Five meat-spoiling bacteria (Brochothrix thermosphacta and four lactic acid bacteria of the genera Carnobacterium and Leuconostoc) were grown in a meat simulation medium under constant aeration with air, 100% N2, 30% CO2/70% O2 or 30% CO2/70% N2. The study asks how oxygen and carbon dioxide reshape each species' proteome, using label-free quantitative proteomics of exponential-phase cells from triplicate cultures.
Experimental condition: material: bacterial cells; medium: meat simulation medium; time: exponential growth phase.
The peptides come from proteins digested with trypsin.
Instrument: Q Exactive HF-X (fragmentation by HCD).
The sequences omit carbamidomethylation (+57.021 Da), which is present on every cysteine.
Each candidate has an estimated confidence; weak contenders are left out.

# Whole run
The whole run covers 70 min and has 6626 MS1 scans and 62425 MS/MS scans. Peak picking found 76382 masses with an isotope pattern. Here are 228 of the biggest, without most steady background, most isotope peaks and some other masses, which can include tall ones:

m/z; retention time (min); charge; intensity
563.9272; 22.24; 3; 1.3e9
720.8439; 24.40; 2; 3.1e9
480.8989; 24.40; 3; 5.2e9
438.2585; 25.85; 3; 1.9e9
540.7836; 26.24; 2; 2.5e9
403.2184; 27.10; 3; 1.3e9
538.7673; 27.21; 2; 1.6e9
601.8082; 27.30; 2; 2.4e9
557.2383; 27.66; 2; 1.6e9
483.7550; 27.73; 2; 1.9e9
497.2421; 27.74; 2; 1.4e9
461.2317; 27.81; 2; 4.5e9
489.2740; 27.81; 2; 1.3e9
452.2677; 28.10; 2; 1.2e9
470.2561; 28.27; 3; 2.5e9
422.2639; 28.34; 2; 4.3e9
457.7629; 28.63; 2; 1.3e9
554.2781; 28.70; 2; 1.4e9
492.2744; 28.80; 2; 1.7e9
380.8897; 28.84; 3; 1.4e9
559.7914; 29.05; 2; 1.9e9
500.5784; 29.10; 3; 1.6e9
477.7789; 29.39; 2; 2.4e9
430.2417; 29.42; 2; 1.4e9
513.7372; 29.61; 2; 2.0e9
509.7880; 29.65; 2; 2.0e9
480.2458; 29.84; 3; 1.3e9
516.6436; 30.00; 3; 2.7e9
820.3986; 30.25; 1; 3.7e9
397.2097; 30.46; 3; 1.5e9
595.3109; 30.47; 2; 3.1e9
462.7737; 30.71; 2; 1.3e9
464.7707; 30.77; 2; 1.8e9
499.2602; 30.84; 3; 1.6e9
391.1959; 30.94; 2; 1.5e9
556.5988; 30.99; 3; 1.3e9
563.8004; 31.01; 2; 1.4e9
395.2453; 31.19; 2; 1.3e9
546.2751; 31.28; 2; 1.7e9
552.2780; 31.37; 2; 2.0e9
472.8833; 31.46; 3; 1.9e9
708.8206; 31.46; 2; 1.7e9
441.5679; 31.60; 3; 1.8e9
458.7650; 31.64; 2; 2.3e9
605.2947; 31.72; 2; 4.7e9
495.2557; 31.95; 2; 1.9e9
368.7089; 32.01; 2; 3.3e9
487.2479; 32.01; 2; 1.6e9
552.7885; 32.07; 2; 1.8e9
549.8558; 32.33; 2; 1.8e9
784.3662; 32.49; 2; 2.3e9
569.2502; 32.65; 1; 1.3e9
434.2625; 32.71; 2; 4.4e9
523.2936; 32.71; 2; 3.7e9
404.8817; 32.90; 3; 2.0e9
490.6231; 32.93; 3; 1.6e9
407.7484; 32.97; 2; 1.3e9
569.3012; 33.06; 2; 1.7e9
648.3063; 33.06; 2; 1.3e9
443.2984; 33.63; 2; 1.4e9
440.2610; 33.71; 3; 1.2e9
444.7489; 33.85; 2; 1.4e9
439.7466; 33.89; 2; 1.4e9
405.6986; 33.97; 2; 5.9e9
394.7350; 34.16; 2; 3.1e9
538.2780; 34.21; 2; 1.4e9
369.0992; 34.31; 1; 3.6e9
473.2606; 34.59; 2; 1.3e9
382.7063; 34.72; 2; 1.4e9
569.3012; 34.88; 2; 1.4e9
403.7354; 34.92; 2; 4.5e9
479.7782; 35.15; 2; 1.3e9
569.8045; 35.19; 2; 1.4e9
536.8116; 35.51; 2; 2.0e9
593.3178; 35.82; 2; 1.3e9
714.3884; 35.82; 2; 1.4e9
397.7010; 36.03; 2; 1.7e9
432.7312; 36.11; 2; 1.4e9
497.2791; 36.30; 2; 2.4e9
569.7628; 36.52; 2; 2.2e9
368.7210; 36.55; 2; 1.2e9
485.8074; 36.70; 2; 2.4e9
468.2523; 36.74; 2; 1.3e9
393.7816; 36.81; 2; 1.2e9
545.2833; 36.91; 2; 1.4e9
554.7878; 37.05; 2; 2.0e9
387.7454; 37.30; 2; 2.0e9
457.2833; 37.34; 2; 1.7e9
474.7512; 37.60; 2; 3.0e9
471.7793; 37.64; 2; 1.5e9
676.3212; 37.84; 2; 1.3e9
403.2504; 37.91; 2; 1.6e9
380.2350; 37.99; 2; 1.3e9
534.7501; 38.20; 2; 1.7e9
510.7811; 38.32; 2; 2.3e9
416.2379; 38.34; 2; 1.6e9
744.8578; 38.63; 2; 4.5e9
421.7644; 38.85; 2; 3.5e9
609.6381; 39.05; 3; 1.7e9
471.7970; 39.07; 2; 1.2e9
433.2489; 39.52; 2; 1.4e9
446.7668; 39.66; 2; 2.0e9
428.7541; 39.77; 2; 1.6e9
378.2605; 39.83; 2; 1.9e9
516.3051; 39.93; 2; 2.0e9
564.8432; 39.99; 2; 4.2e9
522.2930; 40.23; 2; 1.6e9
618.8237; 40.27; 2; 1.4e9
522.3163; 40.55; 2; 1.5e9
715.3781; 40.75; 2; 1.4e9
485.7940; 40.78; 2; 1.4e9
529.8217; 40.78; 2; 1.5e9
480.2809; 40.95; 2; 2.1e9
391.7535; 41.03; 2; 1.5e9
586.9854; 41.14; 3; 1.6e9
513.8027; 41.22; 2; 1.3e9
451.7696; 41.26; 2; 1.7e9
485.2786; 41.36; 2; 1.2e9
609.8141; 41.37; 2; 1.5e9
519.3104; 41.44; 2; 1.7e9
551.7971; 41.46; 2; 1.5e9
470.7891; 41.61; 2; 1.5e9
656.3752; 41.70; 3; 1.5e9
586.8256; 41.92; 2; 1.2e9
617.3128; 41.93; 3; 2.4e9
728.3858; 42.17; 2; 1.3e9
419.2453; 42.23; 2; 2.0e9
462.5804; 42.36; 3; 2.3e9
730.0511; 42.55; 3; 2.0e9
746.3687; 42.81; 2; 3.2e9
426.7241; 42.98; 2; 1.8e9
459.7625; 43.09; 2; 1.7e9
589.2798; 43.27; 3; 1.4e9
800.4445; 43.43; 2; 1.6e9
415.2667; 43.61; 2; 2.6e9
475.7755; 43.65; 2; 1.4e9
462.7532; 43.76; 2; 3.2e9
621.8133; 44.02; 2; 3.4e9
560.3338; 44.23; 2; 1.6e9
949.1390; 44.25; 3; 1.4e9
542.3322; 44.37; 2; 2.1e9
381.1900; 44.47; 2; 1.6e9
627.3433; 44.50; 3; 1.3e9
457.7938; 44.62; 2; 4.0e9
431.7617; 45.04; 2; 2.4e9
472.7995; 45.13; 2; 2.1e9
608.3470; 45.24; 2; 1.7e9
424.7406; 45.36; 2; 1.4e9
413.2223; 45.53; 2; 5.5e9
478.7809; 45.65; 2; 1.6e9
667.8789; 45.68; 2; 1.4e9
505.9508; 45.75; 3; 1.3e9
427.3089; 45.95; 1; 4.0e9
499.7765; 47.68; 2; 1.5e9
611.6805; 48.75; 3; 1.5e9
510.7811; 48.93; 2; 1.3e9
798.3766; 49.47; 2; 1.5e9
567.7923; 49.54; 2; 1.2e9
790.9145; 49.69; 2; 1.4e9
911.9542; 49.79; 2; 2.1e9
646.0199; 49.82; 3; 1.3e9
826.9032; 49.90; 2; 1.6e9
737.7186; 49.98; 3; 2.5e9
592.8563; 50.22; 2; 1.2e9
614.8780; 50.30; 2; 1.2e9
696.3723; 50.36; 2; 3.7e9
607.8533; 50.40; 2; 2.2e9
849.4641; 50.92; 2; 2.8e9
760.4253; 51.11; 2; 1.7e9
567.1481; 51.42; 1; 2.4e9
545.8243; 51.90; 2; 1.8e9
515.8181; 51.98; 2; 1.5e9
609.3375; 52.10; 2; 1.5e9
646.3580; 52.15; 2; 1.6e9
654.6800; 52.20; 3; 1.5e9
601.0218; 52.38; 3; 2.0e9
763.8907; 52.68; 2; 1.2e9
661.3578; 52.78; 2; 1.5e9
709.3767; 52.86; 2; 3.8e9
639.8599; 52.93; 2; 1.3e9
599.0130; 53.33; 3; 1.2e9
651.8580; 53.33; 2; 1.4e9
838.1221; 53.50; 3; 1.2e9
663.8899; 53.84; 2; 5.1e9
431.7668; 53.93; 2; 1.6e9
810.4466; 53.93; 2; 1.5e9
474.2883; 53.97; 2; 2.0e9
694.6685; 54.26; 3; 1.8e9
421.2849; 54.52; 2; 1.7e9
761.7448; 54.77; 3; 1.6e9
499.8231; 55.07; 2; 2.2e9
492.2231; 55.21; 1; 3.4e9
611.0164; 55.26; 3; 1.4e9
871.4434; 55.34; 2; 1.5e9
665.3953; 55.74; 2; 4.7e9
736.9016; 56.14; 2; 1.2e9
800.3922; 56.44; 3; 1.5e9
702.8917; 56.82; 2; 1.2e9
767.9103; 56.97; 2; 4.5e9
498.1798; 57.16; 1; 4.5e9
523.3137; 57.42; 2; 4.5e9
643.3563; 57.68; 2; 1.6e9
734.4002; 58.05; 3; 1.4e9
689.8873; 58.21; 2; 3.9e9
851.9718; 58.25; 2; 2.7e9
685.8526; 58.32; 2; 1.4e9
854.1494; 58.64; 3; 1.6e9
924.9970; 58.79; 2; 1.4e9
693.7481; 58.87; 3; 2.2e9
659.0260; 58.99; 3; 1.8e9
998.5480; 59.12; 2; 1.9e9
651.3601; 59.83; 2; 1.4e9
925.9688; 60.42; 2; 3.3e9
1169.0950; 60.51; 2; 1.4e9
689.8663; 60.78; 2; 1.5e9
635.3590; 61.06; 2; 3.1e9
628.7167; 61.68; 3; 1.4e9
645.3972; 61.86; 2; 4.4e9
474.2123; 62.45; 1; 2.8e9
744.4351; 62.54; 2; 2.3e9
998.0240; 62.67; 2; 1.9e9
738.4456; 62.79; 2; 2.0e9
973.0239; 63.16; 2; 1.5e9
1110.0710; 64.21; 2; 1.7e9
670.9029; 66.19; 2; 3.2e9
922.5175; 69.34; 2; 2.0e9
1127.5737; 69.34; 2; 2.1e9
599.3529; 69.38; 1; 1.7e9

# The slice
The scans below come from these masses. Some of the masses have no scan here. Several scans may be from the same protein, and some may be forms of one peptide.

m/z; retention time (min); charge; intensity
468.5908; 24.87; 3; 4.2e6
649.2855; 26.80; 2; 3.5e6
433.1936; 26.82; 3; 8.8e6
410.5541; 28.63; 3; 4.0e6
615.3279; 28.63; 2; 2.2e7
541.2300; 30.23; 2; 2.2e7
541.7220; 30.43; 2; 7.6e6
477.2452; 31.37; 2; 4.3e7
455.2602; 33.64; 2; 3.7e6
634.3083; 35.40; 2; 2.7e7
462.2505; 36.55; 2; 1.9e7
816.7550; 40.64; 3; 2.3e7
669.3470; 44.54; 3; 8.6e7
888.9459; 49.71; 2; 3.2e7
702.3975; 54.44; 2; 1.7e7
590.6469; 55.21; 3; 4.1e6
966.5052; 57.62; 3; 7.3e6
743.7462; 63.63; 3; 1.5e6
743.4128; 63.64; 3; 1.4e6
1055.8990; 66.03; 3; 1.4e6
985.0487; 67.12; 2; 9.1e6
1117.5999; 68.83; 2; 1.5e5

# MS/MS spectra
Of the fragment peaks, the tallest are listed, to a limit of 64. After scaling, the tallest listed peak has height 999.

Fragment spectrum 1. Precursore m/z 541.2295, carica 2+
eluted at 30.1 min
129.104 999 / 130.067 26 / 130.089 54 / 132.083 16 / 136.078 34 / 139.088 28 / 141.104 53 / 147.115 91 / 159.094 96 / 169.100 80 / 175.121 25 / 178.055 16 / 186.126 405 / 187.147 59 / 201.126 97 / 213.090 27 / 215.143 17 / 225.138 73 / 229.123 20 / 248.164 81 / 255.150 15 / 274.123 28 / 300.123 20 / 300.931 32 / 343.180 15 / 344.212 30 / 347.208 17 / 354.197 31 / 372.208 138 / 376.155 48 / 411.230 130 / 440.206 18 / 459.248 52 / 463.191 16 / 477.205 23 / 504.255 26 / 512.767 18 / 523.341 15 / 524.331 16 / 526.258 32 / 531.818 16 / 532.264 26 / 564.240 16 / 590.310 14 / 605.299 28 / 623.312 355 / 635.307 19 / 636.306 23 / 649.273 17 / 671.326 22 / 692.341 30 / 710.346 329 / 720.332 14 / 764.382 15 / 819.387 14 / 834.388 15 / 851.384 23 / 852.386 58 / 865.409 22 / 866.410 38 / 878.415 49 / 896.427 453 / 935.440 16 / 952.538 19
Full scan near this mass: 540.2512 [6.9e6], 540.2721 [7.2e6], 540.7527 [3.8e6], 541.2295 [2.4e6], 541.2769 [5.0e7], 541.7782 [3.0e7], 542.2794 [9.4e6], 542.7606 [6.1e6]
Annotated peaks: 175.121: y1 +R; 347.208: y3 +TA; 590.310: y5 +GW; 819.387: y7 +DN; 159.094: imm W
Likeliest peptide: M[Oxidation]DDNGWTAR, 90%

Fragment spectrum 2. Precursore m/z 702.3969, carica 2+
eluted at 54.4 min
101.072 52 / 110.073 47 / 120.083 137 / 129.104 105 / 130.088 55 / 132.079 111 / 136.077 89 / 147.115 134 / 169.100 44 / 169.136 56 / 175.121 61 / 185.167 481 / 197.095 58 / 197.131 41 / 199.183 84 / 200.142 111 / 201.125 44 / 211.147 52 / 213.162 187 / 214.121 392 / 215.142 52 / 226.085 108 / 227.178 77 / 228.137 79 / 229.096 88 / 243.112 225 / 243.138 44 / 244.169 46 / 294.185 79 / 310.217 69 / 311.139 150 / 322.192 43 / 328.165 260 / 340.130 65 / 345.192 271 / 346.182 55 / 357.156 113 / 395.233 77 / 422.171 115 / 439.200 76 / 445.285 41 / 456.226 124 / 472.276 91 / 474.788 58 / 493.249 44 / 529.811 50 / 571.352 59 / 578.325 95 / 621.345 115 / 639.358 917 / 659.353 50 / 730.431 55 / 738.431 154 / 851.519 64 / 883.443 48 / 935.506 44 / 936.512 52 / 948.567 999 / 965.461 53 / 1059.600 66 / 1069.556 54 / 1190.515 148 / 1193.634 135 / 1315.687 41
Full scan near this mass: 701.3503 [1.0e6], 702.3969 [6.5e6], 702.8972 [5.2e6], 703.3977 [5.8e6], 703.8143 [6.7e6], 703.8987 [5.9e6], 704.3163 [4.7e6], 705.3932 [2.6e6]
Annotated peaks: 147.115: y1 +K; 294.185: y2 +F; 395.233: y3 +T; 639.358: y5 +PF; 738.431: y6 +V; 851.519: y7 +I; 948.567: y8 +P; 474.788: y8++; 214.121: b2 +VN; 328.165: b3 +N; 456.226: b4 +Q; 129.104: y1-H2O; 130.088: y1-NH3; 621.345: y5-H2O; 1059.600: y9-NH3; 529.811: y9-H2O++; 197.095: b2-NH3; 311.139: b3-NH3; 439.200: b4-NH3; 169.136: internal VP-CO; 185.167: internal IV-CO; 197.131: internal VP; 211.147: internal PI; 213.162: internal IV; 229.096: internal NN; 243.112: internal NQ; 310.217: internal PIV; 346.182: internal PFT; 357.156: internal NNQ; 493.249: internal PFTF; 101.072: imm Q; 120.083: imm F
Likeliest peptide: VNNQPIVPFTFK, 99%

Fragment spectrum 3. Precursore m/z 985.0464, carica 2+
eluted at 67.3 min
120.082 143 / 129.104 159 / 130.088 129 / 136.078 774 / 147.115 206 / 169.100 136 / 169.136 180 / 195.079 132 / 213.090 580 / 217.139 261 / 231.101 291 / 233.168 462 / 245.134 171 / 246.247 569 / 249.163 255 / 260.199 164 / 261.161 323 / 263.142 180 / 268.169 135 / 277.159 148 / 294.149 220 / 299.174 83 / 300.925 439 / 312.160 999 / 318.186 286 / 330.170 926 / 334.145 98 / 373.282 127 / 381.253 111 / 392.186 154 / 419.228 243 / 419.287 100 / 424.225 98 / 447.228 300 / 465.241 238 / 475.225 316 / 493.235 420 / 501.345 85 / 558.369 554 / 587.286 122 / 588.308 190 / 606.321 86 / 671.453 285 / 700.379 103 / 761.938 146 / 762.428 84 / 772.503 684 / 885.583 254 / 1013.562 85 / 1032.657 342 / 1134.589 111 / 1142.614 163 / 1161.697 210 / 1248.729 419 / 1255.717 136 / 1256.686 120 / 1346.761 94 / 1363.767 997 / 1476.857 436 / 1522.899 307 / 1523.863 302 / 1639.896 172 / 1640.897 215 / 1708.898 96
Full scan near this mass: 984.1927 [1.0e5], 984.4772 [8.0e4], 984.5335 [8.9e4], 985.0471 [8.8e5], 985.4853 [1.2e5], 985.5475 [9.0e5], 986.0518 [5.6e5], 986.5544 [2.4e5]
Annotated peaks: 147.115: y1 +K; 260.199: y2 +L; 373.282: y3 +L; 501.345: y4 +Q; 558.369: y5 +G; 671.453: y6 +L; 772.503: y7 +T; 885.583: y8 +I; 1032.657: y9 +F; 1161.697: y10 +E; 1248.729: y11 +S; 1363.767: y12 +D; 1476.857: y13 +I; 1639.896: y14 +Y; 231.101: b2 +ET; 330.170: b3 +V; 493.235: b4 +Y; 606.321: b5 +I; 129.104: y1-H2O; 130.088: y1-NH3; 213.090: b2-H2O; 312.160: b3-H2O; 475.225: b4-H2O; 588.308: b5-H2O; 465.241: a4; 233.168: internal FI-CO; 249.163: internal YI-CO; 261.161: internal FI; 263.142: internal VY; 277.159: internal YI; 299.174: internal LGQ; 392.186: internal YID; 120.082: imm F; 136.078: imm Y; 1640.897: y14 13C
Likeliest peptide: ETVYIDSEFITLGQLLK, 99%

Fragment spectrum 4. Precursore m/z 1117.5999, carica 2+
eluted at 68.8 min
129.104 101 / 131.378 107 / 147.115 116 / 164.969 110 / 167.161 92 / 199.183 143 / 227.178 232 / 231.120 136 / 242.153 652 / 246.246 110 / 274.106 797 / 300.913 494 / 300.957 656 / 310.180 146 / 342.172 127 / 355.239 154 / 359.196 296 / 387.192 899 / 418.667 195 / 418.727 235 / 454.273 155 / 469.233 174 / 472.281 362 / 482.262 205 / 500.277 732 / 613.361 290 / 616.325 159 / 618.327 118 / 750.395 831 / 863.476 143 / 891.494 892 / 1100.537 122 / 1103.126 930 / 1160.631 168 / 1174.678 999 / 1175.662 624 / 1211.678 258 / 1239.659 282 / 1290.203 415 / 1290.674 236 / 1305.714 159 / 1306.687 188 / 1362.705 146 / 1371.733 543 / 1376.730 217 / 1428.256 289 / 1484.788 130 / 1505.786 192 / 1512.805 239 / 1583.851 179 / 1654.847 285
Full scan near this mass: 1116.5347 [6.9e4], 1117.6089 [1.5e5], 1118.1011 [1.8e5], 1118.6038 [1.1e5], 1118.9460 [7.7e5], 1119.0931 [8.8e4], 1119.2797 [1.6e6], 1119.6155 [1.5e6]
Annotated peaks: 147.115: y1 +K; 750.395: y6; 863.476: y7 +L; 1174.678: y10 +PTL; 1305.714: y11 +M; 1376.730: y12 +A; 1505.786: y13 +E; 242.153: b2 +IQ; 355.239: b3 +L; 616.325: b5 +TC; 1371.733: b12; 1484.788: b13 +L; 129.104: y1-H2O
Likeliest peptide: IQLTCIEAMPTLLPMFVEK, 99%

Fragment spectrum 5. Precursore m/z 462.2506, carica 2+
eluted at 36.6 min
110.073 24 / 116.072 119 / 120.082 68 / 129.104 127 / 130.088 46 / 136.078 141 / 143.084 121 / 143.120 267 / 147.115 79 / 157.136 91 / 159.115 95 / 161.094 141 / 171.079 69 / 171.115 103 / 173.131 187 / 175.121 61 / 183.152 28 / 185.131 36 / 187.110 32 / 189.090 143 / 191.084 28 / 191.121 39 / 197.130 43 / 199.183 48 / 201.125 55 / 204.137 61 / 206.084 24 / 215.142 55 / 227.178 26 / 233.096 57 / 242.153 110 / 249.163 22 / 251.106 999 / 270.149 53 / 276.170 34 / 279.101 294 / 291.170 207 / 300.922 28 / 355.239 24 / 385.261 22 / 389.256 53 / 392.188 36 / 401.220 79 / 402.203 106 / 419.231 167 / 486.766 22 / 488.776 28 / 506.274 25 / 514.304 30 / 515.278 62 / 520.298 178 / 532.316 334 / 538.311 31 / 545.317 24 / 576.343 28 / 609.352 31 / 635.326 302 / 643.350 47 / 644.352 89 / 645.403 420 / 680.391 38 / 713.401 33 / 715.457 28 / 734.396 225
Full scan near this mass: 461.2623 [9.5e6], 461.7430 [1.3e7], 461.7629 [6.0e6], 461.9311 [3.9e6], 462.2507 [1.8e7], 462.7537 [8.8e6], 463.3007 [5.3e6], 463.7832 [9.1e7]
Annotated peaks: 147.115: y1 +K; 204.137: y2 +G; 291.170: y3 +S; 419.231: y4 +Q; 532.316: y5 +I; 645.403: y6 +L; 279.101: b2 +DY; 392.188: b3 +L; 129.104: y1-H2O; 130.088: y1-NH3; 187.110: y2-NH3; 401.220: y4-H2O; 402.203: y4-NH3; 514.304: y5-H2O; 251.106: a2; 199.183: internal LI-CO; 227.178: internal LI; 136.078: imm Y
Likeliest peptide: DYLIQSGK, 99%
Probable co-eluting peptide: GIALGTSAHAIGTSK/3 at m/z 461.93, with 171.115: b2; 242.153: b3; 355.239: b4; 576.343: y6; 713.401: y7

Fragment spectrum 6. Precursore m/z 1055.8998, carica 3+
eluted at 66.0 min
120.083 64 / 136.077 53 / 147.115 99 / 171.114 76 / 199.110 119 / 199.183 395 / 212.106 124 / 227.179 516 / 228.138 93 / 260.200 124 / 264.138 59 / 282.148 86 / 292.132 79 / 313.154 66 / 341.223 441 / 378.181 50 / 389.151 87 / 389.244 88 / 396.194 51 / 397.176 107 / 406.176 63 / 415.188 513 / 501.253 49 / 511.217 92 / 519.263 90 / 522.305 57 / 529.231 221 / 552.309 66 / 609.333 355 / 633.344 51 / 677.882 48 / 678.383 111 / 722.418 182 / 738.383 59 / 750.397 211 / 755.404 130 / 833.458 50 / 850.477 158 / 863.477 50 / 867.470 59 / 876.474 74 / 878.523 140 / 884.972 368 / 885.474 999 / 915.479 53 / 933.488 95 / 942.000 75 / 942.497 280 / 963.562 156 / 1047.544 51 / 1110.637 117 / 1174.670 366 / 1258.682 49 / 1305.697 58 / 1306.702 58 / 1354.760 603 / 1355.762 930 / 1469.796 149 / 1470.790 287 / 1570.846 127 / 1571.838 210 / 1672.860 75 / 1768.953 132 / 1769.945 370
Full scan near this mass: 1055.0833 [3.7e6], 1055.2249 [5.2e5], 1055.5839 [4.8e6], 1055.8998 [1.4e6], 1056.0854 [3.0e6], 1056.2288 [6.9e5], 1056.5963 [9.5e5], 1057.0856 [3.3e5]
Annotated peaks: 147.115: y1 +K; 522.305: y4 +FVE; 750.397: y6 +PM; 863.477: y7 +L; 1174.670: y10 +PTL; 1305.697: y11 +M; 292.132: b2 +QY; 406.176: b3 +N; 519.263: b4 +L; 389.151: b3-NH3; 501.253: b4-H2O; 264.138: a2; 378.181: a3; 120.083: imm F; 136.077: imm Y; 1306.702: y11 13C
Likeliest peptide: QYNLPADKIQLTCIEAMPTLLPMFVEK via the M+2 peak, 90%

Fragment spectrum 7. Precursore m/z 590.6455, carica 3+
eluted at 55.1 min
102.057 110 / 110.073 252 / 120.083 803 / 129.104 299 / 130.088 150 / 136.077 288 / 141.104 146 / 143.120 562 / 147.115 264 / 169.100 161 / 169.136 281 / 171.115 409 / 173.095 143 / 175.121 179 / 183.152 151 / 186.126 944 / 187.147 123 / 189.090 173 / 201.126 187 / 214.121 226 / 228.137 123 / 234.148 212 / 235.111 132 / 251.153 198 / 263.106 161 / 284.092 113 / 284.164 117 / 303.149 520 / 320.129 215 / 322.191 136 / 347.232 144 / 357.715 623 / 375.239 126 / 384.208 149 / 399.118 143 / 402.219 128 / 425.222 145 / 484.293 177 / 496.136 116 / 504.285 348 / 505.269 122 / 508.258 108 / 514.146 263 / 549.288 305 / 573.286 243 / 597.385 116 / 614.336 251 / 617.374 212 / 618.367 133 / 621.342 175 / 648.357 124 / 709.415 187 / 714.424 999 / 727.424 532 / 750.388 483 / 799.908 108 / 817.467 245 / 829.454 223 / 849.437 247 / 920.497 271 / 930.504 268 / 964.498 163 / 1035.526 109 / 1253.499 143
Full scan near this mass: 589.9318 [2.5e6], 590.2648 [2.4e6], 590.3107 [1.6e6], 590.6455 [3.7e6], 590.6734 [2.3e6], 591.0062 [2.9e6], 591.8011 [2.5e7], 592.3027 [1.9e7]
Annotated peaks: 147.115: y1 +K; 234.148: y2 +S; 347.232: y3 +L; 484.293: y4 +H; 597.385: y5 +L; 817.467: y7 +GY; 964.498: y8 +M[Oxidation]; 799.908: y14++; 171.115: b2 +VA; 129.104: y1-H2O; 130.088: y1-NH3; 143.120: a2; 102.057: imm E; 110.073: imm H; 120.083: imm F; 136.077: imm Y
Likeliest peptide: VATGFESLM[Oxidation]GYLHLSK via the M+1 peak, 90%

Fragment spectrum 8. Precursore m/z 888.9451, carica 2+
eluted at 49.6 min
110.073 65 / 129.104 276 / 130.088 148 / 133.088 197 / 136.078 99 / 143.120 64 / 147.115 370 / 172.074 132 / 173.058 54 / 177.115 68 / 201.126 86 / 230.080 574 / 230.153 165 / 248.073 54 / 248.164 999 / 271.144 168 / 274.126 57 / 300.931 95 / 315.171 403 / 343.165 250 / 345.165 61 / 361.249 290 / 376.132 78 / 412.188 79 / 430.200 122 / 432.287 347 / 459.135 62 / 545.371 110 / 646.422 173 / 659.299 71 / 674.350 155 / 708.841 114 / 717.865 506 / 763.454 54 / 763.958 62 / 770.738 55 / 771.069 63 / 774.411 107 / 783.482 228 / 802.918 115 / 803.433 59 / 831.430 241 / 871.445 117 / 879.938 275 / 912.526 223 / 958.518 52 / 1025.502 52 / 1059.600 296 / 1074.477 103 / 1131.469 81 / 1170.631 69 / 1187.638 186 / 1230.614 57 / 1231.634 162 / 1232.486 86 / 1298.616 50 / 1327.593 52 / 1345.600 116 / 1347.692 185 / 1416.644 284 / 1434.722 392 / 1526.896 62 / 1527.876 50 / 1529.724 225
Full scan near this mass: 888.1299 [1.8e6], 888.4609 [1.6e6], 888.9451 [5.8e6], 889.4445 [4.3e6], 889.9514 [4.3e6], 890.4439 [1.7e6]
Annotated peaks: 147.115: y1 +K; 248.164: y2 +T; 361.249: y3 +I; 432.287: y4 +A; 545.371: y5 +L; 646.422: y6 +T; 783.482: y7 +H; 912.526: y8 +E; 1059.600: y9 +F; 1347.692: y11 +CQ; 674.350: y11++; 1434.722: y12 +S; 717.865: y12++; 774.411: y13++ +L; 802.918: y14++ +G; 831.430: y15++ +G; 173.058: b2 +DG; 230.080: b3 +G; 343.165: b4 +L; 430.200: b5 +S; 1131.469: b10; 1345.600: b12 +TL; 1416.644: b13 +A; 1529.724: b14 +I; 129.104: y1-H2O; 130.088: y1-NH3; 230.153: y2-H2O; 1170.631: y10-NH3; 412.188: b5-H2O; 1327.593: b12-H2O; 315.171: a4; 879.938: prec-H2O++; 201.126: internal LS; 248.073: internal SC; 376.132: internal SCQ; 110.073: imm H
Likeliest peptide: DGGLSCQFEHTLAITK, 50%; DGGISCQFEHTLAITK, 50%
I/L variants: identical fragment masses.

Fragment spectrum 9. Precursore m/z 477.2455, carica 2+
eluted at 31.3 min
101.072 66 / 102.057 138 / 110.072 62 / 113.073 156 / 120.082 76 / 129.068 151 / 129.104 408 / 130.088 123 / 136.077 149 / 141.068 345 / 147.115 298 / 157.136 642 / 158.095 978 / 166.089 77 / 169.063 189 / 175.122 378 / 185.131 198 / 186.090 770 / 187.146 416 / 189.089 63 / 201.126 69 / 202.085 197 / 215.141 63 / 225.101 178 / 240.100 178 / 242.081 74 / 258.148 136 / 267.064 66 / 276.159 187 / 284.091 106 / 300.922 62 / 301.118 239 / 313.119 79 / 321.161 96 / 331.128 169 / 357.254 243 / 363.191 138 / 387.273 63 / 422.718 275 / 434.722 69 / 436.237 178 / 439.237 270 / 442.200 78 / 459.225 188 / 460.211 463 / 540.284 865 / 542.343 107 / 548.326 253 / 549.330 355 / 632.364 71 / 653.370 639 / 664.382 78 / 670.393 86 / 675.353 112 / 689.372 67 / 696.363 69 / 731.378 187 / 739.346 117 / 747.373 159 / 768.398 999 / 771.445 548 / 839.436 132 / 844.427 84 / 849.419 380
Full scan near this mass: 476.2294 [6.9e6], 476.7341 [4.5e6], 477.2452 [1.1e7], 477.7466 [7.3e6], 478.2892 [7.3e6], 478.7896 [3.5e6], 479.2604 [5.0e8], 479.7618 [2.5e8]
Annotated peaks: 175.122: y1 +R; 439.237: y3 +TY; 540.284: y4 +T; 653.370: y5 +I; 768.398: y6 +D; 839.436: y7 +A; 186.090: b2 +NA; 301.118: b3 +D; 321.161: y2-NH3; 169.063: b2-NH3; 284.091: b3-NH3; 158.095: a2; 136.077: imm Y
Likeliest peptide: NADITTYR, 99%

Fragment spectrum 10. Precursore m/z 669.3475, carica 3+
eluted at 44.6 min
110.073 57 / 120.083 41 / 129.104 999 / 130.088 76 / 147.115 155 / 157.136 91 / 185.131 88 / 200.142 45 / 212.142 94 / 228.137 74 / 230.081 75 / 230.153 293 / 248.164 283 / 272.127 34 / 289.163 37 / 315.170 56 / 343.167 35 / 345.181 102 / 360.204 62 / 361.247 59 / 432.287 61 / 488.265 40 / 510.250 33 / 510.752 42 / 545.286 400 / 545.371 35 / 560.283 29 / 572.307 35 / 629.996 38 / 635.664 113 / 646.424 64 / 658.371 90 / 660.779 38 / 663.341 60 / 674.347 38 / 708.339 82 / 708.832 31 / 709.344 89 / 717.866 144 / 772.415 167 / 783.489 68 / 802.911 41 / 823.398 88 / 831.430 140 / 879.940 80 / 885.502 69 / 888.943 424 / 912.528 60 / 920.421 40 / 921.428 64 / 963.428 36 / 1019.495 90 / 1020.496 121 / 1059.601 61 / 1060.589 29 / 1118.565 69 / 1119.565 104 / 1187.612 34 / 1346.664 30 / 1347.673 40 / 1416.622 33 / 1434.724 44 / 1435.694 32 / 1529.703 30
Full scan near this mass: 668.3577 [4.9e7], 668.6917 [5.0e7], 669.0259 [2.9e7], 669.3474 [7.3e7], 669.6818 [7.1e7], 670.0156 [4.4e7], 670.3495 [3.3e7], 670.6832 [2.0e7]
Annotated peaks: 147.115: y1 +K; 248.164: y2 +T; 361.247: y3 +I; 432.287: y4 +A; 545.371: y5 +L; 646.424: y6 +T; 783.489: y7 +H; 912.528: y8 +E; 1059.601: y9 +F; 674.347: y11++ +CQ; 1434.724: y12 +S; 717.866: y12++; 802.911: y14++ +GL; 831.430: y15++ +G; 888.943: y16++ +D; 635.664: y17+++ +K; 230.153: b2 +TK; 345.181: b3 +D; 572.307: b6 +GGL; 823.398: b15++; 879.940: b16++ +I; 129.104: y1-H2O; 130.088: y1-NH3; 709.344: y12-NH3++; 212.142: b2-H2O; 663.341: prec-H2O+++; 157.136: internal LA-CO; 185.131: internal LA; 228.137: internal GGL; 230.081: internal DGG; 315.170: internal GGLS; 343.167: internal DGGL; 110.073: imm H; 120.083: imm F
Likeliest peptide: TKDGGLSCQFEHTLAITK, 50%; TKDGGISCQFEHTLAITK, 50%
I/L variants: identical fragment masses.

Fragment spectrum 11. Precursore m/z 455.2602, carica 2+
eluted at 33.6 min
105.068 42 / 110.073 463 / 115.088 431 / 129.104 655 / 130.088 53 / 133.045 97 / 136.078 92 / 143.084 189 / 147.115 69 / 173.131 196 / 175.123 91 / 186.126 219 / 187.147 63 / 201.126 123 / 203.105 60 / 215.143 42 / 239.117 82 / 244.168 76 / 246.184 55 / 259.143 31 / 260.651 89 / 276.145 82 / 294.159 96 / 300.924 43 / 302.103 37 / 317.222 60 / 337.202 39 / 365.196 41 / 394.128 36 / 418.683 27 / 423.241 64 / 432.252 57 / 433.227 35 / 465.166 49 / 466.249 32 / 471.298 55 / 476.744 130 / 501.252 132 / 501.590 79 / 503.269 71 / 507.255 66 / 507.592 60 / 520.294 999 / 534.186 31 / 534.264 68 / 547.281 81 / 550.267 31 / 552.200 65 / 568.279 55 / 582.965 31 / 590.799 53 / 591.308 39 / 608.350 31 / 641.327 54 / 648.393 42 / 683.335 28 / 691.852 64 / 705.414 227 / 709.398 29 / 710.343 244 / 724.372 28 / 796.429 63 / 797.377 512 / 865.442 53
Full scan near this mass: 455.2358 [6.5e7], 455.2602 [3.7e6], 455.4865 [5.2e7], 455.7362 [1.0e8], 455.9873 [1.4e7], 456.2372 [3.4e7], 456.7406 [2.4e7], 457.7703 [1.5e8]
Annotated peaks: 147.115: y1 +K; 608.350: y5; 709.398: y6 +T; 796.429: y7 +S; 201.126: b2 +LS; 129.104: y1-H2O; 130.088: y1-NH3; 173.131: a2; 136.078: imm Y
Likeliest peptide: LSTYGIQK, 90%
Probable co-eluting peptide: ISYDDAVK/2 at m/z 455.74, with 246.184: y2; 317.222: y3; 432.252: y4; 547.281: y5; 710.343: y6; 797.377: y7

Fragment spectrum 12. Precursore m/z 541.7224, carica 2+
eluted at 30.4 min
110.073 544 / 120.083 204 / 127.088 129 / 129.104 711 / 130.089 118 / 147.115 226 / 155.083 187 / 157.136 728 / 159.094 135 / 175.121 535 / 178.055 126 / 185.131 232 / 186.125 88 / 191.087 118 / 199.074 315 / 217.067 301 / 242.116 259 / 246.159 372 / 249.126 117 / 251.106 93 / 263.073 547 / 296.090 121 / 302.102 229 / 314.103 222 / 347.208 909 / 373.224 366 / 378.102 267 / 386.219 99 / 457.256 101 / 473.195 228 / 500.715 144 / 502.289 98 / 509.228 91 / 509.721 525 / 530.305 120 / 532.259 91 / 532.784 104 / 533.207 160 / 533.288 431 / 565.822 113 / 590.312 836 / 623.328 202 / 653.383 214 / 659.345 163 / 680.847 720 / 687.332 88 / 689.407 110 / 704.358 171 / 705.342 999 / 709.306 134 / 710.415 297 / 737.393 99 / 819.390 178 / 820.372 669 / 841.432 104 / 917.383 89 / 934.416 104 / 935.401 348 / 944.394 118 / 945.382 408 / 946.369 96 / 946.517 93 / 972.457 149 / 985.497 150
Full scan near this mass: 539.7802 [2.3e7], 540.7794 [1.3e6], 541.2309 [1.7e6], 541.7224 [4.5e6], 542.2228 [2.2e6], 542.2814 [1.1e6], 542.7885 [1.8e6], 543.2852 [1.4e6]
Compared with scan 1, this peptide measures about 0.99 Da heavier. Shared peaks include that scan's y1, y3 and y5. Shifted by that mass: scan 1's y7 to 820.372.
Annotated peaks: 175.121: y1 +R; 246.159: y2 +A; 347.208: y3 +T; 533.288: y4 +W; 590.312: y5 +G; 705.342: y6 +N[Deamidated]; 820.372: y7 +D; 935.401: y8 +D; 263.073: b2 +M[Oxidation]D; 378.102: b3 +D; 687.332: y6-H2O; 917.383: y8-H2O; 199.074: b2-CH4SO; 314.103: b3-CH4SO; 509.721: prec-CH4SO++; 533.207: prec-NH3++; 159.094: imm W
Likeliest peptide: M[Oxidation]DDN[Deamidated]GWTAR, 99%

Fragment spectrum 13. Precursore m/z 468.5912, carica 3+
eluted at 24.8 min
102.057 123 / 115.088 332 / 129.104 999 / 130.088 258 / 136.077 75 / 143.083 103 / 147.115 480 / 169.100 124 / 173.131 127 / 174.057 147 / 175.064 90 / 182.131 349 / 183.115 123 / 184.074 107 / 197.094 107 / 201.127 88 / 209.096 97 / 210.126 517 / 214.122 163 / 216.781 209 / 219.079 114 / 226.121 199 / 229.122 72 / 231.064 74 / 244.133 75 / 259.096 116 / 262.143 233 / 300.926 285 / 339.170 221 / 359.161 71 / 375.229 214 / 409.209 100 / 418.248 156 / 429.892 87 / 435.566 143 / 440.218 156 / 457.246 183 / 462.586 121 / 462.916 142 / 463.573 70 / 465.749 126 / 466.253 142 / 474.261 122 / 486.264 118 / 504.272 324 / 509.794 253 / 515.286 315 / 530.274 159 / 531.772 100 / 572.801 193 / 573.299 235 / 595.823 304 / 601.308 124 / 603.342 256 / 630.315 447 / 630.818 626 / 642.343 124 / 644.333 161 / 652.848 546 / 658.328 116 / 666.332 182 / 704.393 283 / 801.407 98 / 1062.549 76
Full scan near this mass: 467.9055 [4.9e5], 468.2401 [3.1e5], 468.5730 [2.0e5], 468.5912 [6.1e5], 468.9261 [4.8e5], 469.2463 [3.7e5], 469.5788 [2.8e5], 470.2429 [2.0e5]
Annotated peaks: 147.115: y1 +K; 262.143: y2 +D; 375.229: y3 +L; 504.272: y4 +E; 603.342: y5 +V; 704.393: y6 +T; 474.261: y8++ +DK; 1062.549: y9 +D; 531.772: y9++; 595.823: y10++ +K; 652.848: y11++ +N; 435.566: y11+++; 214.122: b2 +VN; 457.246: b4 +KD; 229.122: b4++; 801.407: b7 +DKT; 129.104: y1-H2O; 130.088: y1-NH3; 244.133: y2-H2O; 486.264: y4-H2O; 465.749: y8-NH3++; 644.333: y11-NH3++; 197.094: b2-NH3; 440.218: b4-NH3; 462.586: prec-H2O+++; 462.916: prec-NH3+++; 359.161: internal KDD; 102.057: imm E; 466.253: y8-NH3++ 13C
Likeliest peptide: VNKDDKTVELDK, 99%

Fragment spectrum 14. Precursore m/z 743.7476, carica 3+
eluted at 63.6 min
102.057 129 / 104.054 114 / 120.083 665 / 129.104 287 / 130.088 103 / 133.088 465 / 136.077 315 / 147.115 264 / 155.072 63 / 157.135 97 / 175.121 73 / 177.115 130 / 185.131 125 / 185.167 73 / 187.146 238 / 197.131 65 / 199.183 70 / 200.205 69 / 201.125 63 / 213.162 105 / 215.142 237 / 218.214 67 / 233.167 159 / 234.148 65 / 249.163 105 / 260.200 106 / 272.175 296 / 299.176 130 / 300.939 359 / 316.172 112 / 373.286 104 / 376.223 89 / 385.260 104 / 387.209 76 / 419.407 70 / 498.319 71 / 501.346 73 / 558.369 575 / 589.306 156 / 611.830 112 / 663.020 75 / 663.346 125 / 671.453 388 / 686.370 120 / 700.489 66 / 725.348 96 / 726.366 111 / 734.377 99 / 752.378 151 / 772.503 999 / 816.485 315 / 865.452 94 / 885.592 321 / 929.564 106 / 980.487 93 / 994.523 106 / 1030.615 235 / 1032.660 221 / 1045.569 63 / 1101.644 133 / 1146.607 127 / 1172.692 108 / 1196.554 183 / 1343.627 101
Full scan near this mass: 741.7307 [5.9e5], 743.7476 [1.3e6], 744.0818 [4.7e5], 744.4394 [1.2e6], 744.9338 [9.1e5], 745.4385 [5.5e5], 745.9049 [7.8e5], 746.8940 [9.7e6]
Annotated peaks: 147.115: y1 +K; 260.200: y2 +L; 373.286: y3 +L; 187.146: y3++; 501.346: y4 +Q; 558.369: y5 +G; 671.453: y6 +L; 772.503: y7 +T; 885.592: y8 +I; 1032.660: y9 +F; 589.306: b5; 752.378: b6 +Y; 865.452: b7 +I; 980.487: b8 +D; 1343.627: b11 +SEF; 129.104: y1-H2O; 130.088: y1-NH3; 197.131: internal IT-H2O; 201.125: internal TV; 215.142: internal IT; 299.176: internal LGQ; 102.057: imm E; 104.054: imm M; 120.083: imm F; 136.077: imm Y
Likeliest peptide: MKETVYIDSEFITLGQLLK via the M+1 peak, 99%

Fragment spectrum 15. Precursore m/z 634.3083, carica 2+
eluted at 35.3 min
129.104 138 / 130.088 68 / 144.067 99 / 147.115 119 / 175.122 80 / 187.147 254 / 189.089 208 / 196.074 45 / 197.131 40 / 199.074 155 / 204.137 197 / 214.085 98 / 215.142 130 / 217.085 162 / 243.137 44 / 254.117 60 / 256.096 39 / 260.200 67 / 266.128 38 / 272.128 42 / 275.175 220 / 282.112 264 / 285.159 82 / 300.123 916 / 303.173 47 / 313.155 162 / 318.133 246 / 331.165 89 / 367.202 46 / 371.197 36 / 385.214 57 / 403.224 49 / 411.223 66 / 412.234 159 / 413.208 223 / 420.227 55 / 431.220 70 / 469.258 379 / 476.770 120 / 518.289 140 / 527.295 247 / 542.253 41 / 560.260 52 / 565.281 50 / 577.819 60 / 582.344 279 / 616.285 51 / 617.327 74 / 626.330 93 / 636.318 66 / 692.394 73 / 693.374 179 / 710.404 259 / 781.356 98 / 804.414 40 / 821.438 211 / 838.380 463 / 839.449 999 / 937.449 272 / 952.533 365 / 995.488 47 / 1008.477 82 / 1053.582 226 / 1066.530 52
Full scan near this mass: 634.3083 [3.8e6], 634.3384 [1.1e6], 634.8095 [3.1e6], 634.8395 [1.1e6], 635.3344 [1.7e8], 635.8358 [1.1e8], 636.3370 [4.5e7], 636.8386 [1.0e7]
Annotated peaks: 175.122: y1 +R; 781.356: y7; 838.380: y8 +G; 937.449: y9 +V; 331.165: b4; 214.085: b3-H2O; 313.155: b4-H2O
Likeliest peptide: GSSVVGGSGFEER, 90%

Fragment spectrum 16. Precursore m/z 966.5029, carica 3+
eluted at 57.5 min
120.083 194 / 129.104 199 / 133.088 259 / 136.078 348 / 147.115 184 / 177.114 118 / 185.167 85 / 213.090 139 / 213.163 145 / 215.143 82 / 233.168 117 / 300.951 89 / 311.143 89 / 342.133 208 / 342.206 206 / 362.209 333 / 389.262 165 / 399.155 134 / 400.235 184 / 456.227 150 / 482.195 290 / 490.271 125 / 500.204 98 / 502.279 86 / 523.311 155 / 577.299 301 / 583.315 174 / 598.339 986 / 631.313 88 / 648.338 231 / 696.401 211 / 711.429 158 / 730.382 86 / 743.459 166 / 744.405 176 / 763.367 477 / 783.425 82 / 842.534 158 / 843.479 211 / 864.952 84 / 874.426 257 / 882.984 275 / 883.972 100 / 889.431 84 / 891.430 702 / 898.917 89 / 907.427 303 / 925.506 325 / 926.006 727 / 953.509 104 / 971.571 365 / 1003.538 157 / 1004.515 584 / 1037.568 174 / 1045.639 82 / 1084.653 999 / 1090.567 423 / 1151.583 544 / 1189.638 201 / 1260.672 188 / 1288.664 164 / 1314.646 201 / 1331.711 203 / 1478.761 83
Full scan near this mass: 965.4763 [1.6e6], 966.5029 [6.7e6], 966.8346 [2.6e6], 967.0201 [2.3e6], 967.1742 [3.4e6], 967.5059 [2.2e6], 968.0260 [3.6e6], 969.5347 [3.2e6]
Annotated peaks: 147.115: y1 +K; 362.209: y3 +SQ; 490.271: y4 +Q; 577.299: y5 +S; 648.338: y6 +A; 763.367: y7 +D; 891.430: y8 +Q; 1004.515: y9 +I; 1151.583: y10 +F; 1314.646: y11 +Y; 907.427: y16++; 389.262: b3 +KIF; 743.459: b7; 842.534: b8 +V; 971.571: b9 +E; 1084.653: b10 +I; 129.104: y1-H2O; 631.313: y6-NH3; 898.917: y16-NH3++; 783.425: b15-H2O++; 864.952: b16-H2O++; 185.167: internal IV-CO; 213.090: internal PD; 213.163: internal IV; 311.143: internal YF; 342.133: internal PDE; 342.206: internal IVE; 399.155: internal PDEG; 500.204: internal PDEGT; 583.315: internal PGSIVE; 120.083: imm F; 136.078: imm Y
Likeliest peptide: KIFPGSIVEIPDEGTYFIQDASQSQK, 99%

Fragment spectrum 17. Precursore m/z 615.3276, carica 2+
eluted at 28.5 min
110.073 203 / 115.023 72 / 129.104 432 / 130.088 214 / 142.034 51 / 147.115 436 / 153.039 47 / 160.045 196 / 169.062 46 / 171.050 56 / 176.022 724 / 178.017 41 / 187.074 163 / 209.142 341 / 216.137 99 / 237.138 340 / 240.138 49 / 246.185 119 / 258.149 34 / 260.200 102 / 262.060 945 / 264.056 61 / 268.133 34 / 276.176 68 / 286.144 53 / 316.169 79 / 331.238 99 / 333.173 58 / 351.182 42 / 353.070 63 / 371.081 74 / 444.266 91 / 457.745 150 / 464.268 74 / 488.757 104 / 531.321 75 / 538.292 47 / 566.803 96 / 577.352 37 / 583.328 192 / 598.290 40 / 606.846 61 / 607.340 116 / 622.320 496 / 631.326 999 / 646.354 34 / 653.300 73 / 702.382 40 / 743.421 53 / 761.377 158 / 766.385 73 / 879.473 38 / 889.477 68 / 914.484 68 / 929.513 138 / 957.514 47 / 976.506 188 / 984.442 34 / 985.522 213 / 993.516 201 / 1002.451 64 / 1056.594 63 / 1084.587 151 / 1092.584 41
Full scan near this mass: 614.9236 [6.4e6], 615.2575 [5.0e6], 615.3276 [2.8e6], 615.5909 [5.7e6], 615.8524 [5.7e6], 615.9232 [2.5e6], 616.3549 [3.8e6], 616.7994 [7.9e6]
Annotated peaks: 147.115: y1 +K; 653.300: y7; 766.385: y8 +I; 879.473: y9 +I; 993.516: y10 +N; 1092.584: y11 +V; 237.138: b2 +HV; 351.182: b3 +N; 464.268: b4 +I; 577.352: b5 +I; 129.104: y1-H2O; 130.088: y1-NH3; 702.382: y8-CH4SO; 929.513: y10-CH4SO; 333.173: b3-H2O; 209.142: a2; 583.328: prec-CH4SO++; 110.073: imm H
Likeliest peptide: HVNIISSGGM[Oxidation]AK, 99%

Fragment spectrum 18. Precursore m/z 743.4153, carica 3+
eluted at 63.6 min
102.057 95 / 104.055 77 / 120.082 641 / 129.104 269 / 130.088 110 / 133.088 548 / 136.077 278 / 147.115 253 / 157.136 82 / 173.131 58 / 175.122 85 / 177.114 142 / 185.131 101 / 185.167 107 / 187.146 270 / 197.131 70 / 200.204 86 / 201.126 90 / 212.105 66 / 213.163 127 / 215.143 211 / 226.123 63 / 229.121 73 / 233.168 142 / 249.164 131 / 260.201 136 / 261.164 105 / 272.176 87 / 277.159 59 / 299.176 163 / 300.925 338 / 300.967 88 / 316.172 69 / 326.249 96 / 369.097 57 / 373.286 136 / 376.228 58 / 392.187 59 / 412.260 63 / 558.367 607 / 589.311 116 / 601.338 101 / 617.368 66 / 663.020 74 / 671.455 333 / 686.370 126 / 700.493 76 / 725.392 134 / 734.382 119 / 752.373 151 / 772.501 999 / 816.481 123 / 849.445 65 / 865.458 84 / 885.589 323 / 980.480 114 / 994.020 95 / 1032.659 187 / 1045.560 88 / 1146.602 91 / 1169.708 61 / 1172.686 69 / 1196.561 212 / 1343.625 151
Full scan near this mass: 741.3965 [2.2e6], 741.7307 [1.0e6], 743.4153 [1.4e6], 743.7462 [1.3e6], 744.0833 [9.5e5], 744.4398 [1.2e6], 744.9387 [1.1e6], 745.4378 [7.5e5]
Relative to scan 3, this peptide measures about 259.15 Da heavier. The peaks in common include that scan's y1, y2, y3, y5, y6, y7, y8 and y9. Shifted by that mass: scan 3's b3 to 589.311 (b5 here), b4 to 752.373 (b6 here), b5 to 865.458 (b7 here).
Annotated peaks: 147.115: y1 +K; 260.201: y2 +L; 373.286: y3 +L; 187.146: y3++; 558.367: y5 +GQ; 671.455: y6 +L; 772.501: y7 +T; 885.589: y8 +I; 1032.659: y9 +F; 589.311: b5; 752.373: b6 +Y; 865.458: b7 +I; 980.480: b8 +D; 1196.561: b10 +SE; 1343.625: b11 +F; 129.104: y1-H2O; 130.088: y1-NH3; 173.131: internal TV-CO; 197.131: internal IT-H2O; 201.126: internal TV; 215.143: internal IT; 229.121: internal ID; 233.168: internal FI-CO; 249.164: internal YI-CO; 261.164: internal FI; 277.159: internal YI; 299.176: internal LGQ; 376.228: internal VYI; 392.187: internal YID; 412.260: internal LGQL; 102.057: imm E; 104.055: imm M; 120.082: imm F; 136.077: imm Y
Likeliest peptide: MKETVYIDSEFITLGQLLK, 90%

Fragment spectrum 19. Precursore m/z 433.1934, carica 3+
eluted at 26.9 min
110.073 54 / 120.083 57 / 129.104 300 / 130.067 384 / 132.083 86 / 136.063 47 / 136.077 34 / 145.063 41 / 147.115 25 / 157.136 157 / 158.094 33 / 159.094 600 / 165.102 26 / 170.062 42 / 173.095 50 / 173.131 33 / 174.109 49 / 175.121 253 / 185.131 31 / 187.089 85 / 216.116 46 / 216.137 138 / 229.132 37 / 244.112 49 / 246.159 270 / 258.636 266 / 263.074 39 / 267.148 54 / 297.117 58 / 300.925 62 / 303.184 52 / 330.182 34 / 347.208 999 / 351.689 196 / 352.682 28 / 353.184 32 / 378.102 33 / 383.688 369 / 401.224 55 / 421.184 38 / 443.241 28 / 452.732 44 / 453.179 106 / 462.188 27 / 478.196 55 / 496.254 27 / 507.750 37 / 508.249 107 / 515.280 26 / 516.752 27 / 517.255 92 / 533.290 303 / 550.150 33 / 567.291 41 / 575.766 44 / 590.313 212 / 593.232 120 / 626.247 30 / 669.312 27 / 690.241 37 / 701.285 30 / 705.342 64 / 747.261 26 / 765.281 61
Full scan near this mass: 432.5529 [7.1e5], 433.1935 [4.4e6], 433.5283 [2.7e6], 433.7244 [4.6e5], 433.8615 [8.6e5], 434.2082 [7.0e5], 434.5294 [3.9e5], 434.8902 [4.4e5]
Against scan 12, the neutral mass is about 215.13 Da heavier. Shared peaks include scan 12's y1, y2, y3, y4, y5 and y6. Shifted by that mass: that scan's b3 to 593.232 (b5 here).
Annotated peaks: 175.121: y1 +R; 246.159: y2 +A; 347.208: y3 +T; 174.109: y3++; 533.290: y4 +W; 267.148: y4++; 590.313: y5 +G; 705.342: y6 +N[Deamidated]; 216.137: b2 +SK; 593.232: b5 +M[Oxidation]DD; 297.117: b5++; 765.281: b7 +N[Deamidated]G; 158.094: y1-NH3; 229.132: y2-NH3; 330.182: y3-NH3; 165.102: y3-H2O++; 515.280: y4-H2O; 258.636: y4-NH3++; 701.285: b7-CH4SO; 173.095: internal TA; 216.116: internal GW-CO; 244.112: internal GW; 263.074: internal M[Oxidation]D; 378.102: internal M[Oxidation]DD; 159.094: imm W
Likeliest peptide: SKM[Oxidation]DDN[Deamidated]GWTAR, 99%

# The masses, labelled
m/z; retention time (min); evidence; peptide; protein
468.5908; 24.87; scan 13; VNKDDKTVELDK; NAD(P)/FAD-dependent oxidoreductase (A0AAW9K4A7)
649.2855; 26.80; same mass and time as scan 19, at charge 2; SKM[Oxidation]DDN[Deamidated]GWTAR; map
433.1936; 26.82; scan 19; SKM[Oxidation]DDN[Deamidated]GWTAR; map
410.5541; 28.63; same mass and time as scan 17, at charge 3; HVNIISSGGM[Oxidation]AK; yaaA
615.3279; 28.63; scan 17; HVNIISSGGM[Oxidation]AK; yaaA
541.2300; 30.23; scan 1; M[Oxidation]DDNGWTAR; map
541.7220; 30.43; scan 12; M[Oxidation]DDN[Deamidated]GWTAR; map
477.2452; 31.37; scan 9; NADITTYR; mrnC
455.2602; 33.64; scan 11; LSTYGIQK; NAD(P)/FAD-dependent oxidoreductase (A0AAW9K4A7)
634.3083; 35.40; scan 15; GSSVVGGSGFEER; NAD(P)/FAD-dependent oxidoreductase (A0AAW9K4A7)
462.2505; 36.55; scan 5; DYLIQSGK; mrnC
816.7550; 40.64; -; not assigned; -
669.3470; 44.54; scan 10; TKDGGLSCQFEHTLAITK (I or L uncertain); map
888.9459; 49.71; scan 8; DGGLSCQFEHTLAITK (I or L uncertain); map
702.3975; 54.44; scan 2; VNNQPIVPFTFK; NAD(P)/FAD-dependent oxidoreductase (A0AAW9K4A7)
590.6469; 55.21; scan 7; VATGFESLM[Oxidation]GYLHLSK via the M+1 peak; mrnC
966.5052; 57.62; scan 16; KIFPGSIVEIPDEGTYFIQDASQSQK; yaaA
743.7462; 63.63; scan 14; MKETVYIDSEFITLGQLLK via the M+1 peak; yaaA
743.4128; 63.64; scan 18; MKETVYIDSEFITLGQLLK; yaaA
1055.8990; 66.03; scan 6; QYNLPADKIQLTCIEAMPTLLPMFVEK via the M+2 peak; NAD(P)/FAD-dependent oxidoreductase (A0AAW9K4A7)
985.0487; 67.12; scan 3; ETVYIDSEFITLGQLLK; yaaA
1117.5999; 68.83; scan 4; IQLTCIEAMPTLLPMFVEK; NAD(P)/FAD-dependent oxidoreductase (A0AAW9K4A7)

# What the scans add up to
- Scans 1, 8, 10, 12 and 19: 4 peptides of Methionine aminopeptidase (map, A0AAW9JYD3). These scans cover residues 211-239 of its 251 residues.
- Scans 2, 4, 6, 11, 13 and 15: 6 peptides of NAD(P)/FAD-dependent oxidoreductase (RAK27_00695, A0AAW9K4A7). These scans cover residues 82-93, 182-216, 262-274 and 332-343 of its 401 residues.
- Scans 3, 14, 16, 17 and 18: 4 peptides of S4 domain-containing protein YaaA (yaaA, A0AAW9JVV7). These scans cover residues 1-31 and 52-77 of its 80 residues.
- Scans 5, 7 and 9: 3 peptides of Mini-ribonuclease 3 (mrnC, A0AAW9JSM2). These scans cover residues 29-36 and 91-114 of its 140 residues.